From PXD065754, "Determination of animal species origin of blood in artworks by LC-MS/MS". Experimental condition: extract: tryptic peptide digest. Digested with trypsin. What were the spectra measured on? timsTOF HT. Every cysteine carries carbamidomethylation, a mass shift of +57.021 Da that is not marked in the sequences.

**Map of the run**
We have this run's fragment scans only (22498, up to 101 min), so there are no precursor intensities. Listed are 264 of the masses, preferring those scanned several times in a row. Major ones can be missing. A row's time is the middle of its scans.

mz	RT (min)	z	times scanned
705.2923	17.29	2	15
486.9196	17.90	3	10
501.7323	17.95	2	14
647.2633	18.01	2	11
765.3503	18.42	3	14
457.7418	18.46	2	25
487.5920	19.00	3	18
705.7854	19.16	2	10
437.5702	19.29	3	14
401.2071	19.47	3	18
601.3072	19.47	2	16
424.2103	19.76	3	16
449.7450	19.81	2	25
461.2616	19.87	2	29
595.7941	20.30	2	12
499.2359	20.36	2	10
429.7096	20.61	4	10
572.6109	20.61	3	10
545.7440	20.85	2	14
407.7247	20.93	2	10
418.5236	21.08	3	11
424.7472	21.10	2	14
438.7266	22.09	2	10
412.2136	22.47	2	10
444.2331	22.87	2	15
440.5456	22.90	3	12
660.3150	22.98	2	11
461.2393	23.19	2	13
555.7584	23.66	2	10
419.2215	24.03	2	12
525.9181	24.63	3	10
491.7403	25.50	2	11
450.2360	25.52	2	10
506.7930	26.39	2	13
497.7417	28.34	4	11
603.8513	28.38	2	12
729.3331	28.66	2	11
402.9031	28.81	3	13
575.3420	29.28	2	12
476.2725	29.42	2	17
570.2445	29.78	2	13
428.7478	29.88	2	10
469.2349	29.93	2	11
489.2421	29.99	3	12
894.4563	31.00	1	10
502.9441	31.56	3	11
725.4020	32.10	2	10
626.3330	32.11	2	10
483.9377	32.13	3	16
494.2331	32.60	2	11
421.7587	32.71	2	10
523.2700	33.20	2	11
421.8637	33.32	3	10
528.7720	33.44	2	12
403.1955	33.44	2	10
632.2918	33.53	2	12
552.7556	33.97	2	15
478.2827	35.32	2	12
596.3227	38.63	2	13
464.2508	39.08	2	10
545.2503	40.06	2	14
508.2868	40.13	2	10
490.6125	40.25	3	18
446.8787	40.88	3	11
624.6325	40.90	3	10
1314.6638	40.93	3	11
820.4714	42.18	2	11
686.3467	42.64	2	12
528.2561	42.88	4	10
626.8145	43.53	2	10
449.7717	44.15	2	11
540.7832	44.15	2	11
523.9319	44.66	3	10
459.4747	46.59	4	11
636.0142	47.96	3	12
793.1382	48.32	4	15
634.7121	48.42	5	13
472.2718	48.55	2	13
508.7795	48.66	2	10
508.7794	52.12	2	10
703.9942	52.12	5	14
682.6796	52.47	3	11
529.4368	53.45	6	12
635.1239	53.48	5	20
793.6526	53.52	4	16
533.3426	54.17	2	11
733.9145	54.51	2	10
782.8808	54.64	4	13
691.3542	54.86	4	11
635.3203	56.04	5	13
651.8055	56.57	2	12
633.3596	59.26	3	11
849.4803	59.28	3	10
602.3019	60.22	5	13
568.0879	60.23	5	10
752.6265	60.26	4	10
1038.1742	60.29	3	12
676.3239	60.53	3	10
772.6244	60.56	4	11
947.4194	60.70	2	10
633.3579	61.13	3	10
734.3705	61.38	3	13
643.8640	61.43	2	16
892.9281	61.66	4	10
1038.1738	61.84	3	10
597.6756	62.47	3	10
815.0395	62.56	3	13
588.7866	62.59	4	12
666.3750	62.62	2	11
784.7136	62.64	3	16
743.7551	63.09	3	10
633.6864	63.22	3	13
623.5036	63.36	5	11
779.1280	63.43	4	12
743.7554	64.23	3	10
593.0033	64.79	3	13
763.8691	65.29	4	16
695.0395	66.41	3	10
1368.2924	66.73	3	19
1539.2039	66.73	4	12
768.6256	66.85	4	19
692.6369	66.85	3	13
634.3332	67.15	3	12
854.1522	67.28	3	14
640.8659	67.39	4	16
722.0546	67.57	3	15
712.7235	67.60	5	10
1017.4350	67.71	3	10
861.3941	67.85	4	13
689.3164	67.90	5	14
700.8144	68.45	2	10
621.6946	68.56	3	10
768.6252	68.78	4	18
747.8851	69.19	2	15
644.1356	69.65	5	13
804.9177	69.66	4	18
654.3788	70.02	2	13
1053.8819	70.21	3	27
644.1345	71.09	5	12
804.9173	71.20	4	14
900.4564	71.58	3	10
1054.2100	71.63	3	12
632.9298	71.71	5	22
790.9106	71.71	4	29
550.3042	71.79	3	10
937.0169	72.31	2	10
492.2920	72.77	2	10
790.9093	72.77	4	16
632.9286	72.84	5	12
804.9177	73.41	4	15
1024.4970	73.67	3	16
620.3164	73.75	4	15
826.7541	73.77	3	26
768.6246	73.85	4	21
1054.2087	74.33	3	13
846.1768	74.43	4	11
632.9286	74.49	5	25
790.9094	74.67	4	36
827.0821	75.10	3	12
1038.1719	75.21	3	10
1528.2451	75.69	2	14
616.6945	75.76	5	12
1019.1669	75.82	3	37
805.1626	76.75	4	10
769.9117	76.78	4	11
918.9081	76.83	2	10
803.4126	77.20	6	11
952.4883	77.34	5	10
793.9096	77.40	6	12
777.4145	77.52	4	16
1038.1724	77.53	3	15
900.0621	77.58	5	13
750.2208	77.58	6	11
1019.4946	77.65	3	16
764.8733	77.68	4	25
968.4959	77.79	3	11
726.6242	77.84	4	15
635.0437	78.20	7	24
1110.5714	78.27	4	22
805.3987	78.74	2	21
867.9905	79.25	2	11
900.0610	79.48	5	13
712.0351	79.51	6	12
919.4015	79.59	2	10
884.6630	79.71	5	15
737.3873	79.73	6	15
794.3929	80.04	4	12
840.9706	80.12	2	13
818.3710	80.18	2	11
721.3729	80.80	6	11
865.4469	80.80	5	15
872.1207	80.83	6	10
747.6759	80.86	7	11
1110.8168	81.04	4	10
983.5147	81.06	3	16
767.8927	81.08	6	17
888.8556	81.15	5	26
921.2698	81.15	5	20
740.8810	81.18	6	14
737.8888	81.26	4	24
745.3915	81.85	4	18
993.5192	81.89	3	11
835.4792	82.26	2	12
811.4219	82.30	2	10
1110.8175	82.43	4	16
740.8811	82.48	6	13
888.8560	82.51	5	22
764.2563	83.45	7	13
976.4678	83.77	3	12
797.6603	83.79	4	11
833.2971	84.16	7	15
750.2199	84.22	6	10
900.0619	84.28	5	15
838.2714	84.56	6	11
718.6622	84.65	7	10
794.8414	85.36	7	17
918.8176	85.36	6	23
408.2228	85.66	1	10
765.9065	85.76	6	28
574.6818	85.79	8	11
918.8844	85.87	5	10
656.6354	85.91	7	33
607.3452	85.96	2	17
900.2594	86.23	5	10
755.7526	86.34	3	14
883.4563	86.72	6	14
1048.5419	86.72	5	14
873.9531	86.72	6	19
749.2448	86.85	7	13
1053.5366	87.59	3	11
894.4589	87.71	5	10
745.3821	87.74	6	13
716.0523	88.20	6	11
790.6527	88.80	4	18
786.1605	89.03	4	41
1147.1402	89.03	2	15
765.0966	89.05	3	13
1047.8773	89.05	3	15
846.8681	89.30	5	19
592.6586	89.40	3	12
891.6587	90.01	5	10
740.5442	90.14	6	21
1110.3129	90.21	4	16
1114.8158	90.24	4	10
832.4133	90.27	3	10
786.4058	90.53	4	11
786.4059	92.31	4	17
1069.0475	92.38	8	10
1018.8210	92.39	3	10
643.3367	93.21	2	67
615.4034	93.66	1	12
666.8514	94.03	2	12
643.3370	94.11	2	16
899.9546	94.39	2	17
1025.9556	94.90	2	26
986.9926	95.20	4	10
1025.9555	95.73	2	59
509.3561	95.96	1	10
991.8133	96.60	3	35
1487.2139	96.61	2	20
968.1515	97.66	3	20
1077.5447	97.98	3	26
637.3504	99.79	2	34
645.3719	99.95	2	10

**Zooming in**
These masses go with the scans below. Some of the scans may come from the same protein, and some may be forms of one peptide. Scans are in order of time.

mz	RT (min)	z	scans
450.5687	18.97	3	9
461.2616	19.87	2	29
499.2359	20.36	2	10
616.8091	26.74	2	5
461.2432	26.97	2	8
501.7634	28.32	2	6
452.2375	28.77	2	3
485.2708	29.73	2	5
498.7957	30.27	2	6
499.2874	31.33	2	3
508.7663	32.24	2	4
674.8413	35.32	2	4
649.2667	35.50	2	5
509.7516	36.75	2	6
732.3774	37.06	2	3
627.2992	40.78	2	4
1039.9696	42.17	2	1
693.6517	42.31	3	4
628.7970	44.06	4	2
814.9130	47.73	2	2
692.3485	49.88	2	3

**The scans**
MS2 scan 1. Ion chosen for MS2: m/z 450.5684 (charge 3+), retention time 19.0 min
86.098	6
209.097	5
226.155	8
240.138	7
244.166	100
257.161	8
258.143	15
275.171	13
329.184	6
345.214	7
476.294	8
Peaks accounted for: Imm-L/I 86.098, y2-H2O 226.155, b3-H2O 240.138, y2 244.166, b3 258.143, SAGI internal 329.184, y3 345.214
Peptide matches:
- GSLCMSAGIKTPK (probable, 90%)
Protein: Fibrocystin (PKHD1, E2RK30, Canis lupus)

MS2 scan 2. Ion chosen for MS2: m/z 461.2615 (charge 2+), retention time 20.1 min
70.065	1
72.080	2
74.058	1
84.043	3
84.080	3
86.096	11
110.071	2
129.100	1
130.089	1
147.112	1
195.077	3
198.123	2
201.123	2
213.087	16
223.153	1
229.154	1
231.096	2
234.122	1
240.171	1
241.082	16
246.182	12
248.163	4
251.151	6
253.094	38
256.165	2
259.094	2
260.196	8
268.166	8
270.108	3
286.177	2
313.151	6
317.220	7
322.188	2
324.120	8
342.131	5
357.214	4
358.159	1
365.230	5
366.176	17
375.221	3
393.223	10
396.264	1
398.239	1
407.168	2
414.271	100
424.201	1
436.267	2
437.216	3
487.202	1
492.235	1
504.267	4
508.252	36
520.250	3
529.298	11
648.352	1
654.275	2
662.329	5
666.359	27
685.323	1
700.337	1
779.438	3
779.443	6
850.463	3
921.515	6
Peaks accounted for: Imm-P 70.065, Imm-K-NH3 84.080, Imm-L/I 86.096, Imm-H 110.071, y1 147.112, DP internal 213.087, IH-CO internal 223.153, IH internal 251.151, HD internal 253.094, b3 256.165, y2 260.196, PGL internal 268.166, DPG internal 270.108, y3 317.220, AIH internal 322.188, a4 365.230, IHD internal 366.176, b4-H2O 375.221, b4 393.223, HDPG internal 407.168, y4 414.271, AIHD internal 437.216, b5 508.252, y5 529.298, y6-H2O 648.352, b7 662.329, y6 666.359, y7 779.443, y8 850.463, precursor 921.515
Peptide matches:
- AAIHDPGLK (secure, 99%)
Protein: Carbonic anhydrase (CA2, A0ABI7XXV4)

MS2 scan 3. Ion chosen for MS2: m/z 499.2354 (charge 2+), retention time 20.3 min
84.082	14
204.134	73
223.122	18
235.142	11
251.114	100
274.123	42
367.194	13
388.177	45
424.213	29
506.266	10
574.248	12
Peaks accounted for: Imm-K-NH3 84.082, y2 204.134, a2 223.122, b2 251.114, y3 367.194, b3 388.177, y4 424.213, b4 574.248
Peptide matches:
- (ac)-AHHWGYGK (secure, 99%)
Protein: Carbonic anhydrase (CA2, A0ABI7XXV4)

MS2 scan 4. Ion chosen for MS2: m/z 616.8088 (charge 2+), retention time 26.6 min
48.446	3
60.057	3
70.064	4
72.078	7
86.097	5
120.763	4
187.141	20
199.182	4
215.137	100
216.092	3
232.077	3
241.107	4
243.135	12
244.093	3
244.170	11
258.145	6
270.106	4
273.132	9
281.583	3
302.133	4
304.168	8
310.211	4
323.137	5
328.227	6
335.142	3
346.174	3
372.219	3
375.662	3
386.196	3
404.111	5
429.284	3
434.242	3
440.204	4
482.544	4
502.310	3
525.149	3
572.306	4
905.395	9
Peaks accounted for: Imm-L/I 86.097, a2 187.141, b2 215.137, IE internal 243.135, NE internal 244.093, y2 304.168, b3-H2O 310.211, b3 328.227, y7 905.395
Peptide matches:
- TLIEQTNEER (probable, 90%)
Protein: Clusterin (CLU, A0ABI7ZKA1)

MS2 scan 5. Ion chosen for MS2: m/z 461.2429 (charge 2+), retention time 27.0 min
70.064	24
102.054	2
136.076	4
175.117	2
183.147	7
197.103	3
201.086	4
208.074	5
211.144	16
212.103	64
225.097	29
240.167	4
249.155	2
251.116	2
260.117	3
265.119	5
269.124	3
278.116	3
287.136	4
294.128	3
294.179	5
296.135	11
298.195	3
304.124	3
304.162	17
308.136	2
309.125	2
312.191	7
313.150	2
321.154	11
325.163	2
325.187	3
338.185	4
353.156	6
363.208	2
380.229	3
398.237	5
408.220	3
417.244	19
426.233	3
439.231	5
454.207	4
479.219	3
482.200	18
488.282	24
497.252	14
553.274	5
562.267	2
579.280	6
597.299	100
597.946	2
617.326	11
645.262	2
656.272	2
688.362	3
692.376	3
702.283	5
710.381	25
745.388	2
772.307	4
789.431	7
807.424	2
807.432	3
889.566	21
Peaks accounted for: Imm-P 70.064, Imm-Y 136.076, y1 175.117, PL-CO internal 183.147, PL internal 211.144, b3 212.103, TY internal 265.119, PLT-H2O internal 294.179, PLT internal 312.191, y2-NH3 321.154, b4 325.187, y2 338.185, a5 398.237, b5-H2O 408.220, b5 426.233, y3 439.231, y4-NH3 479.219, y5-H2O 579.280, y5 597.299, y6-H2O 692.376, y6 710.381, y7-H2O 789.431, y7 807.432
Peptide matches:
- GGPLTGTYR (secure, 99%)
Protein: Carbonic anhydrase (CA2, A0ABI7XXV4)

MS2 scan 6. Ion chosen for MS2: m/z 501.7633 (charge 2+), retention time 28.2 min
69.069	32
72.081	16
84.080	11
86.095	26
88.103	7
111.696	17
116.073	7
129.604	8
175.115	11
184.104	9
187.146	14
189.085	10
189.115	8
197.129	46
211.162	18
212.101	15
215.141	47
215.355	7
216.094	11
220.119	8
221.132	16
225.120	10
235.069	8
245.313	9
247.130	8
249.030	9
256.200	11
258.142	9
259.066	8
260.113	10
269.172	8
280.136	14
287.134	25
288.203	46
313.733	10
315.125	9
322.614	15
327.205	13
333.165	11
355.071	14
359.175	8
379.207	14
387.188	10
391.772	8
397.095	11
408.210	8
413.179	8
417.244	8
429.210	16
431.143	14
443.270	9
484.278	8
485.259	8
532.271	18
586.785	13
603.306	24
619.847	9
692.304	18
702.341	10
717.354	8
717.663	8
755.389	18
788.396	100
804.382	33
Peaks accounted for: Imm-L/I 86.095, a2 187.146, b2-H2O 197.129, b2 215.141, TAN internal 287.134, y2 288.203, y6^2 359.175, y3 417.244, y4 532.271, y5 603.306, y6 717.354, y7 788.396
Peptide matches:
- ITANADELR (secure, 99%)
Protein: Apolipoprotein A-IV (APOA4, M3W955)

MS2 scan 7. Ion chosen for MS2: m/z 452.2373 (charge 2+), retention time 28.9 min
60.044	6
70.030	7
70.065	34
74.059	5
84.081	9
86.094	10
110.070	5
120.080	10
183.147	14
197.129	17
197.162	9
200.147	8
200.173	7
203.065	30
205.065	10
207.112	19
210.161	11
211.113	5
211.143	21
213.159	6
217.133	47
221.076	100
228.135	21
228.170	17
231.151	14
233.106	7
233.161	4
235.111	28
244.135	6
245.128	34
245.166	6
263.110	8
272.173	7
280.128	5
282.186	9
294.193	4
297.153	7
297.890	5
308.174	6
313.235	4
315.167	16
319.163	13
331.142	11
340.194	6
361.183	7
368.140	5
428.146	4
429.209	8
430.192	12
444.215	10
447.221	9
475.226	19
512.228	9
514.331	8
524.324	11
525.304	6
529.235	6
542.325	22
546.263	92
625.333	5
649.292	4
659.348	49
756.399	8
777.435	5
Peaks accounted for: Imm-P 70.065, Imm-F 120.080, a2 217.133, b2 245.128, y3 361.183, y4 475.226, y5-NH3 529.235, y5 546.263, y6 659.348, y7 756.399
Peptide matches:
- FPIANGER (secure, 99%)
Protein: Carbonic anhydrase (CA2, A0ABI7XXV4)

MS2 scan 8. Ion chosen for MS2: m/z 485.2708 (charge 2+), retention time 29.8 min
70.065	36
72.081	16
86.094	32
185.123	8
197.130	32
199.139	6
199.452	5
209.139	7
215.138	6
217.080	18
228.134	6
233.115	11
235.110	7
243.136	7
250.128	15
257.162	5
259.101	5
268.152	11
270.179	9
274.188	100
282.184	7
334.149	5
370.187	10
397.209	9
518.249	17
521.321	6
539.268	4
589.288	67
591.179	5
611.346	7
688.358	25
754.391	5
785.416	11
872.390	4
Peaks accounted for: Imm-P 70.065, Imm-V 72.081, Imm-L/I 86.094, PV internal 197.130, y2-NH3 257.162, y2 274.188, b3 282.184, PVAE internal 397.209, y4 518.249, y5 589.288, y6 688.358, y7 785.416
Peptide matches:
- LAPVAEDVR (secure, 99%)
Protein: Apolipoprotein A-IV (APOA4, M3W955)

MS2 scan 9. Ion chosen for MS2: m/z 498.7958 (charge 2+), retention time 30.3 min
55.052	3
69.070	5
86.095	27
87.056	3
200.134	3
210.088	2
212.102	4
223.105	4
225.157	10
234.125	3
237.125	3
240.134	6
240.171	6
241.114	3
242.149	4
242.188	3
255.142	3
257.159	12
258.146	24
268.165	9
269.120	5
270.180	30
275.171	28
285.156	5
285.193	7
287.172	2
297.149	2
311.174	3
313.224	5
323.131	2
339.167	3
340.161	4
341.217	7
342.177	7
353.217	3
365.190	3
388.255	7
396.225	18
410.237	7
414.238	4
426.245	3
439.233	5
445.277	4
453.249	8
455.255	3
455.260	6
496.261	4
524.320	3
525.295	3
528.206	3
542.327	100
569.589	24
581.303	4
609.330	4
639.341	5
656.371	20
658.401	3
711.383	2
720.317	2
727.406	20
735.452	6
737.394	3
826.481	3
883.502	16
Peaks accounted for: Imm-L/I 86.095, Imm-N 87.056, NP internal 212.102, LQ internal 242.149, a3 242.188, y2-H2O 257.159, y2-NH3 258.146, PGL internal 268.165, b3 270.180, y2 275.171, VAN internal 285.156, a4 313.224, ANPG internal 340.161, b4 341.217, GVAN internal 342.177, y3 388.255, PGLQ internal 396.225, y4 445.277, b5 455.260, y5 542.327, b7 609.330, y6-NH3 639.341, y6 656.371, y7 727.406, y8 826.481, y9 883.502
Peptide matches:
- IGVANPGLQK (secure, 99%)
Protein: Carbonic anhydrase (CA2, A0ABI7XXV4)

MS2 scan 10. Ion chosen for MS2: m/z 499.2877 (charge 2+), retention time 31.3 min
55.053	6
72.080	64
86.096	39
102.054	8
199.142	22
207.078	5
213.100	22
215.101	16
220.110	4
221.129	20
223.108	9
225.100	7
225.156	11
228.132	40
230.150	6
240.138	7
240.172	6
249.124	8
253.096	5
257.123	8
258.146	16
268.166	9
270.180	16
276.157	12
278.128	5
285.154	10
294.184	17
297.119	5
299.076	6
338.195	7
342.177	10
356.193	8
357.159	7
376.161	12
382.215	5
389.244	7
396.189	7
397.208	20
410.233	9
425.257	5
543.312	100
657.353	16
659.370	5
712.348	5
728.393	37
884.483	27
Against scan 9, this peptide measures about 0.98 Da heavier. Recurring here: scan 9's b3. Moved by the same mass: scan 9's y2 to 276.157, y3 to 389.244, y5 to 543.312, y6 to 657.353, y7 to 728.393.
Peaks accounted for: Imm-V 72.080, Imm-L/I 86.096, GVA internal 228.132, y2-H2O 258.146, PGL internal 268.166, b3 270.180, y2 276.157, VAN internal 285.154, GVAN internal 342.177, y7-NH3^2 356.193, y3 389.244, PGLQ(deam) internal 397.208, y5 543.312, y6 657.353, y7 728.393, y9 884.483
Peptide matches:
- IGVANPGLQ(deam)K (secure, 98%)
Protein: Carbonic anhydrase (CA2, A0ABI7XXV4)

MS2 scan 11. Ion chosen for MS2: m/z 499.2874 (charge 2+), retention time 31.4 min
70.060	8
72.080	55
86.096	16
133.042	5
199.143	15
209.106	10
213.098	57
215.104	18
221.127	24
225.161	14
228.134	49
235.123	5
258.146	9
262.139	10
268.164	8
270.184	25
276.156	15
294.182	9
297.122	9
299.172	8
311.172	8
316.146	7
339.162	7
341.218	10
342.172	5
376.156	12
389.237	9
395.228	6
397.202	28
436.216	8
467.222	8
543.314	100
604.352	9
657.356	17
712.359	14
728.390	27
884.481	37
The same precursor as scan 10 and at about the same time. Shared peaks include that scan's b3, y2, y3, y5, y6, y7 and y9.
Peaks accounted for: Imm-V 72.080, Imm-L/I 86.096, GVA internal 228.134, y2-H2O 258.146, PGL internal 268.164, b3 270.184, y2 276.156, b4 341.218, y3 389.237, y5 543.314, y6 657.356, y7 728.390, y9 884.481
Peptide matches:
- IGVANPGLQ(deam)K (secure, 99%)
Protein: Carbonic anhydrase (CA2, A0ABI7XXV4)

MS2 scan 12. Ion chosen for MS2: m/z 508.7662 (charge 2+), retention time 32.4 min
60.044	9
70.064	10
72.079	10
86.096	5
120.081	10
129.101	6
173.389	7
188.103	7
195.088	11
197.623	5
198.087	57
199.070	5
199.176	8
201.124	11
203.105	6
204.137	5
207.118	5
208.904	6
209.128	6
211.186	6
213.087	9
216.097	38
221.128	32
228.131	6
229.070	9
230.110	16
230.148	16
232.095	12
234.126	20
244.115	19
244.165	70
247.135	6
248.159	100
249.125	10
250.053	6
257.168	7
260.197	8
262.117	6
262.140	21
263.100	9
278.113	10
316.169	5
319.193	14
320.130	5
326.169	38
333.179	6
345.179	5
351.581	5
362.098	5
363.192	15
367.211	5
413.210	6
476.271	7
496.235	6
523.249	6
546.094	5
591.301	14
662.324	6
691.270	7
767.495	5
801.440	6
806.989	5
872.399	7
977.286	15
Peaks accounted for: Imm-S 60.044, Imm-P 70.064, Imm-L/I 86.096, y1-H2O 129.101, a2 188.103, b2-H2O 198.087, b2-NH3 199.070, b2 216.097, y2-H2O 230.148, y2 248.159, PID internal 326.169, y3-H2O 345.179, y3 363.192, y4 476.271, b5-H2O 523.249, y5 591.301, y7 801.440
Peptide matches:
- QSPIDIDTK (secure, 99%)
Protein: Carbonic anhydrase (CA2, A0ABI7XXV4)

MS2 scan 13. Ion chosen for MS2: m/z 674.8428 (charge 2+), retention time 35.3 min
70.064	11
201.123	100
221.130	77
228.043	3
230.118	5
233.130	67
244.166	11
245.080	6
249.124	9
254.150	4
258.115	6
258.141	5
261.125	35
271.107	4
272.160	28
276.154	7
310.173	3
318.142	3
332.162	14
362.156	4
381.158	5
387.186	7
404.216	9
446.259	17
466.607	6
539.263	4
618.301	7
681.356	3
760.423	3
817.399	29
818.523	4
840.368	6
Peaks accounted for: Imm-P 70.064, b2 201.123, PY-CO internal 233.130, a3 244.166, b3-H2O 254.150, y2-H2O 258.141, PY internal 261.125, b3 272.160, y2 276.154, APY internal 332.162, y3-NH3 387.186, y3 404.216, y9^2 539.263, y5 618.301, y7 817.399
Peptide matches:
- SLAPYAQDVQEK (secure, 99%)
Protein: Apolipoprotein A-IV (APOA4, M3W955)

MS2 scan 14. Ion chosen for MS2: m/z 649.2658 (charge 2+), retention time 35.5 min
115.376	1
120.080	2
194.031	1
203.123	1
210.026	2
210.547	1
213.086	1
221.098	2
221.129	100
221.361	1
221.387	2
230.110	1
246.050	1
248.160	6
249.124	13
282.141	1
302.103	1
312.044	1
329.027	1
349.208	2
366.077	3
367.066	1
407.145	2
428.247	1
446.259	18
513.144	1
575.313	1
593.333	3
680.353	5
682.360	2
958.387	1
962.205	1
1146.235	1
Peaks accounted for: y2 248.160, y4-H2O 428.247, y4 446.259
Peptide matches:
- ESSSCGEDTPTK (uncertain, 50%)
Protein: mRNA cap guanine-N(7) methyltransferase (RNMT, A0ABI7WA39), if the peptide is right

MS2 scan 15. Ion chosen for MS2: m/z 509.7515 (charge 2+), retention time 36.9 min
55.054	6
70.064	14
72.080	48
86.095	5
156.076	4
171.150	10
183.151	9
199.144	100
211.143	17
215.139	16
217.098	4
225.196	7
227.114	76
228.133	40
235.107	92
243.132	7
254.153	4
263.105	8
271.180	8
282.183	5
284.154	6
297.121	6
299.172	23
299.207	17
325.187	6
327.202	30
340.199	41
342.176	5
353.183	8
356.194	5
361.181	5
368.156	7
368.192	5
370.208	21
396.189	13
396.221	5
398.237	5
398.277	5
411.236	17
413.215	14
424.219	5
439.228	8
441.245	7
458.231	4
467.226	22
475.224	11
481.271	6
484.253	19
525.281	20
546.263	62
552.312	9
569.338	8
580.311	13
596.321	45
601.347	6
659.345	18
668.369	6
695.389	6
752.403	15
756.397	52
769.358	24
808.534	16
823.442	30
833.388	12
Relative to scan 7, this peptide measures about 115.03 Da heavier. The peaks in common include scan 7's y3, y4, y5, y6 and y7.
Peaks accounted for: Imm-P 70.064, Imm-L/I 86.095, a2 235.107, b2 263.105, PIA internal 282.183, IAN internal 299.172, IANG internal 356.194, y3 361.181, PIAN internal 396.221, y4 475.224, y5 546.263, y6 659.345, y7 756.397
Peptide matches:
- DFPIANGER (secure, 99%)
Protein: Carbonic anhydrase (CA2, A0ABI7XXV4)

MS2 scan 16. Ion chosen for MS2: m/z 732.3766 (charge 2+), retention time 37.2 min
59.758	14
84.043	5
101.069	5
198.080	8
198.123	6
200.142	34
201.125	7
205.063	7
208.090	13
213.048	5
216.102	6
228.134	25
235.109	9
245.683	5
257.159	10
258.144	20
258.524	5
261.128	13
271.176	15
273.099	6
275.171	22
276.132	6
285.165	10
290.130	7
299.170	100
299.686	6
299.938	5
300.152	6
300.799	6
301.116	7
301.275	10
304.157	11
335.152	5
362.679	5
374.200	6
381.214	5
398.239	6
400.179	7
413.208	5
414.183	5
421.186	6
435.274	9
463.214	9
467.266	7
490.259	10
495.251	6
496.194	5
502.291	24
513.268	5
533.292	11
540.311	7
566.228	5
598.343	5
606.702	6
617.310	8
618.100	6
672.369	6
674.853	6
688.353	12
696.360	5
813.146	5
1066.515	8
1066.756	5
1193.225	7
Peaks accounted for: Imm-Q-NH3 84.043, Imm-Q 101.069, y2-H2O 257.159, y2-NH3 258.144, a3 271.176, y2 275.171, b3 299.170, b4-NH3 381.214, b4 398.239, b5-NH3 495.251, y4 502.291, y6 688.353, y9 1066.515
Peptide matches:
- LGQVNTYADNLQK (probable, 90%)
Protein: Apolipoprotein A-IV (APOA4, M3W955)

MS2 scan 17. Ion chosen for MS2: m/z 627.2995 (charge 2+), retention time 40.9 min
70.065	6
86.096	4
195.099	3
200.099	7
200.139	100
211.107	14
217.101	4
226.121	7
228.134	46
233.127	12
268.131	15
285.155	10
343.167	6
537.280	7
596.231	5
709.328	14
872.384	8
Peaks accounted for: Imm-P 70.065, Imm-L/I 86.096, a2 200.139, b2-NH3 211.107, b2 228.134, b3-NH3 268.131, b3 285.155, y4 537.280, y6 709.328, y7 872.384
Peptide matches:
- NLGPYGDTFNR (secure, 99%)
Protein: Apolipoprotein A-IV (APOA4, M3W955)

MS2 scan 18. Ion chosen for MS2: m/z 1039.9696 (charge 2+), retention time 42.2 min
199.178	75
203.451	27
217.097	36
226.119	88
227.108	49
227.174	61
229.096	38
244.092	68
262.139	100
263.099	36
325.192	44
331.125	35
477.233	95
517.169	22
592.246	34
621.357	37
Peaks accounted for: a2 199.178, b2 227.174, QD internal 244.092, y2 262.139, DSQ internal 331.125, y4 477.233, y5 592.246
Peptide matches:
- IINNGHSFNVEFDDSQDK (uncertain, 60%)
Protein: Carbonic anhydrase (CA2, A0ABI7XXV4), if the peptide is right

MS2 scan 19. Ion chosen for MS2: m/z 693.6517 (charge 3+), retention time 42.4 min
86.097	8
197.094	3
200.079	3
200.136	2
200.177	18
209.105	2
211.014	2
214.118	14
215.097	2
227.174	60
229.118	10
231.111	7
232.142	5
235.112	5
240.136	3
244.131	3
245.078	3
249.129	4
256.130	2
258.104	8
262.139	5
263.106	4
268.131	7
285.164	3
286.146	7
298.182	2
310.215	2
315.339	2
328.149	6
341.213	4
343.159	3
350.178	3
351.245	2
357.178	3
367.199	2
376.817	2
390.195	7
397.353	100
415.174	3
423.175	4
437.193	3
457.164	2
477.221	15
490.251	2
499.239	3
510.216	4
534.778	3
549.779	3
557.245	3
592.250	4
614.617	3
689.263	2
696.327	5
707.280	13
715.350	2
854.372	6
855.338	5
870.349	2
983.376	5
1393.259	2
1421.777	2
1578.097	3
Peaks accounted for: Imm-L/I 86.097, b2 227.174, y2-H2O 244.131, y2 262.139, b3 341.213, NVE internal 343.159, y3 390.195, y4 477.221, b9^2 499.239, y5 592.250, y6-H2O 689.263, y6 707.280, y8 983.376
Peptide matches:
- IINNGHSFNVEFDDSQDK (secure, 99%)
Protein: Carbonic anhydrase (CA2, A0ABI7XXV4)

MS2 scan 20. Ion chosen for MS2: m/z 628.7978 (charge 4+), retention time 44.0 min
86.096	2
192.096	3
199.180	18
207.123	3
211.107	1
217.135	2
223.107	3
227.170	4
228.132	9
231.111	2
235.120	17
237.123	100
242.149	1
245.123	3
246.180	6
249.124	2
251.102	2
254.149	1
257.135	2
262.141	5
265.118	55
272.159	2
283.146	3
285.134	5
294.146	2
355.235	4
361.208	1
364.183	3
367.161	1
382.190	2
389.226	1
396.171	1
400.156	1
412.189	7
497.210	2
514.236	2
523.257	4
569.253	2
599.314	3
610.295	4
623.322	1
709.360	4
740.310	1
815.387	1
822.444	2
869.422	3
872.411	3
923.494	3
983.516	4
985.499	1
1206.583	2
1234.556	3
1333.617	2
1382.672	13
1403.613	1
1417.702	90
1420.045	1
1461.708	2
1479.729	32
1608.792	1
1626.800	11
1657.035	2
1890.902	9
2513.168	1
Peaks accounted for: Imm-L/I 86.096, a2 199.180, y2 262.141, b3 355.235, y3 361.208, y5 599.314, y7 815.387, y8 872.411, b7 923.494, y14 1403.613
Peptide matches:
- LIQFHFHWGSSDGQGSEHTVDK (probable, 90%)
Protein: Carbonic anhydrase (CA2, A0ABI7XXV4)

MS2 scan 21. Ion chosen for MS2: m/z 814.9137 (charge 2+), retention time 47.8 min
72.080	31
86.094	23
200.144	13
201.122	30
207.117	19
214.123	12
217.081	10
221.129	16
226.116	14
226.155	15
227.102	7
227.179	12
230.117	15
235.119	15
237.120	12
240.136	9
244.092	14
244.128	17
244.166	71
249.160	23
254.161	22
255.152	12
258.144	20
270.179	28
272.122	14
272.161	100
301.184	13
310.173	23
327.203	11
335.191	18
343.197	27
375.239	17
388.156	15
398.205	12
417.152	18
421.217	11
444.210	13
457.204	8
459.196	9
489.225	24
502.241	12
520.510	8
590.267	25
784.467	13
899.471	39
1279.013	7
Peaks accounted for: Imm-V 72.080, Imm-L/I 86.094, b2 201.122, a3 244.166, VTG internal 258.144, b3 272.161, b4 343.197, AACN internal 417.152, y4 489.225, y5 590.267, y8 899.471
Peptide matches:
- TVAACNLPIVTGPCR (probable, 90%)
Protein: Protein AMBP (AMBP, E1CJT2)

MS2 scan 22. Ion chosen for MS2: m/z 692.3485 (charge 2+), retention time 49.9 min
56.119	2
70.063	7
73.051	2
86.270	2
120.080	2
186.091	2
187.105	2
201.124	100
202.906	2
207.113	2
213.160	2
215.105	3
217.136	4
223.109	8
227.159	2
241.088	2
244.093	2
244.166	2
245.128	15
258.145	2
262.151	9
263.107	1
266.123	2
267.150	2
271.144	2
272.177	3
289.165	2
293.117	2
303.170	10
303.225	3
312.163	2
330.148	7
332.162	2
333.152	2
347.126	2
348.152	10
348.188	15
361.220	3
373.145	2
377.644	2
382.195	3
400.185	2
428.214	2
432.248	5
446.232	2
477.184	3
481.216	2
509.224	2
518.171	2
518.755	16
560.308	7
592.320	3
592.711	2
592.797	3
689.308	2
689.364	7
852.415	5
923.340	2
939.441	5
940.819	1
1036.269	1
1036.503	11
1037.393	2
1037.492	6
Peaks accounted for: Imm-P 70.063, Imm-F 120.080, VS internal 187.105, b2 201.124, y2-NH3 245.128, AVS internal 258.145, y2 262.151, FPS internal 332.162, PSY internal 348.152, b3 348.188, y3 361.220, EQAV internal 428.214, y9^2 518.755, y5 560.308, y6 689.364, y7 852.415, y8 939.441, y9 1036.503
Peptide matches:
- SLFPSYEQAVSR (secure, 99%)
Protein: Carbonic anhydrase (CA2, A0ABI7XXV4)

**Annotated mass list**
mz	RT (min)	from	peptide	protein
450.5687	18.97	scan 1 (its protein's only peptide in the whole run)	GSLCMSAGIKTPK	PKHD1 (rests on one peptide)
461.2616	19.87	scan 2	AAIHDPGLK	CA2
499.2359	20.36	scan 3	(ac)-AHHWGYGK	CA2
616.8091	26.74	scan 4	TLIEQTNEER	CLU
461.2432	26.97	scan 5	GGPLTGTYR	CA2
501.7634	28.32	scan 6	ITANADELR	APOA4
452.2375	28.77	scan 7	FPIANGER	CA2
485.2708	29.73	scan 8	LAPVAEDVR	APOA4
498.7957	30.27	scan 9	IGVANPGLQK	CA2
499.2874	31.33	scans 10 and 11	IGVANPGLQ(deam)K	CA2
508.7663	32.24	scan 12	QSPIDIDTK	CA2
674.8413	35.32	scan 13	SLAPYAQDVQEK	APOA4
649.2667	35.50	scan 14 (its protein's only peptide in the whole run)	ESSSCGEDTPTK (only a guess)	RNMT, if the peptide is right (rests on one peptide)
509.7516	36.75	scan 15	DFPIANGER	CA2
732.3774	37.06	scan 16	LGQVNTYADNLQK	APOA4
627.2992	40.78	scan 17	NLGPYGDTFNR	APOA4
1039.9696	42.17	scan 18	IINNGHSFNVEFDDSQDK (uncertain)	CA2, if the peptide is right
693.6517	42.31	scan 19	IINNGHSFNVEFDDSQDK	CA2
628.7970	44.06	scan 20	LIQFHFHWGSSDGQGSEHTVDK	CA2
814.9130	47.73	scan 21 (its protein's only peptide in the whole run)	TVAACNLPIVTGPCR	AMBP (rests on one peptide)
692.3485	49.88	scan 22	SLFPSYEQAVSR	CA2

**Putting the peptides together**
- Scans 2, 3, 5, 7, 9, 10, 11, 12, 15, 19, 20 and 22: 10 peptides of Carbonic anhydrase (CA2, A0ABI7XXV4). These scans cover residues 2-9, 19-57, 59-76, 81-111 and 149-158 of its 260 residues. Scan 18 may belong here too.
- Scans 6, 8, 13, 16 and 17: 5 peptides of Apolipoprotein A-IV (APOA4, M3W955). These scans cover residues 66-78, 222-233, 256-264, 267-275 and 306-316 of its 382 residues.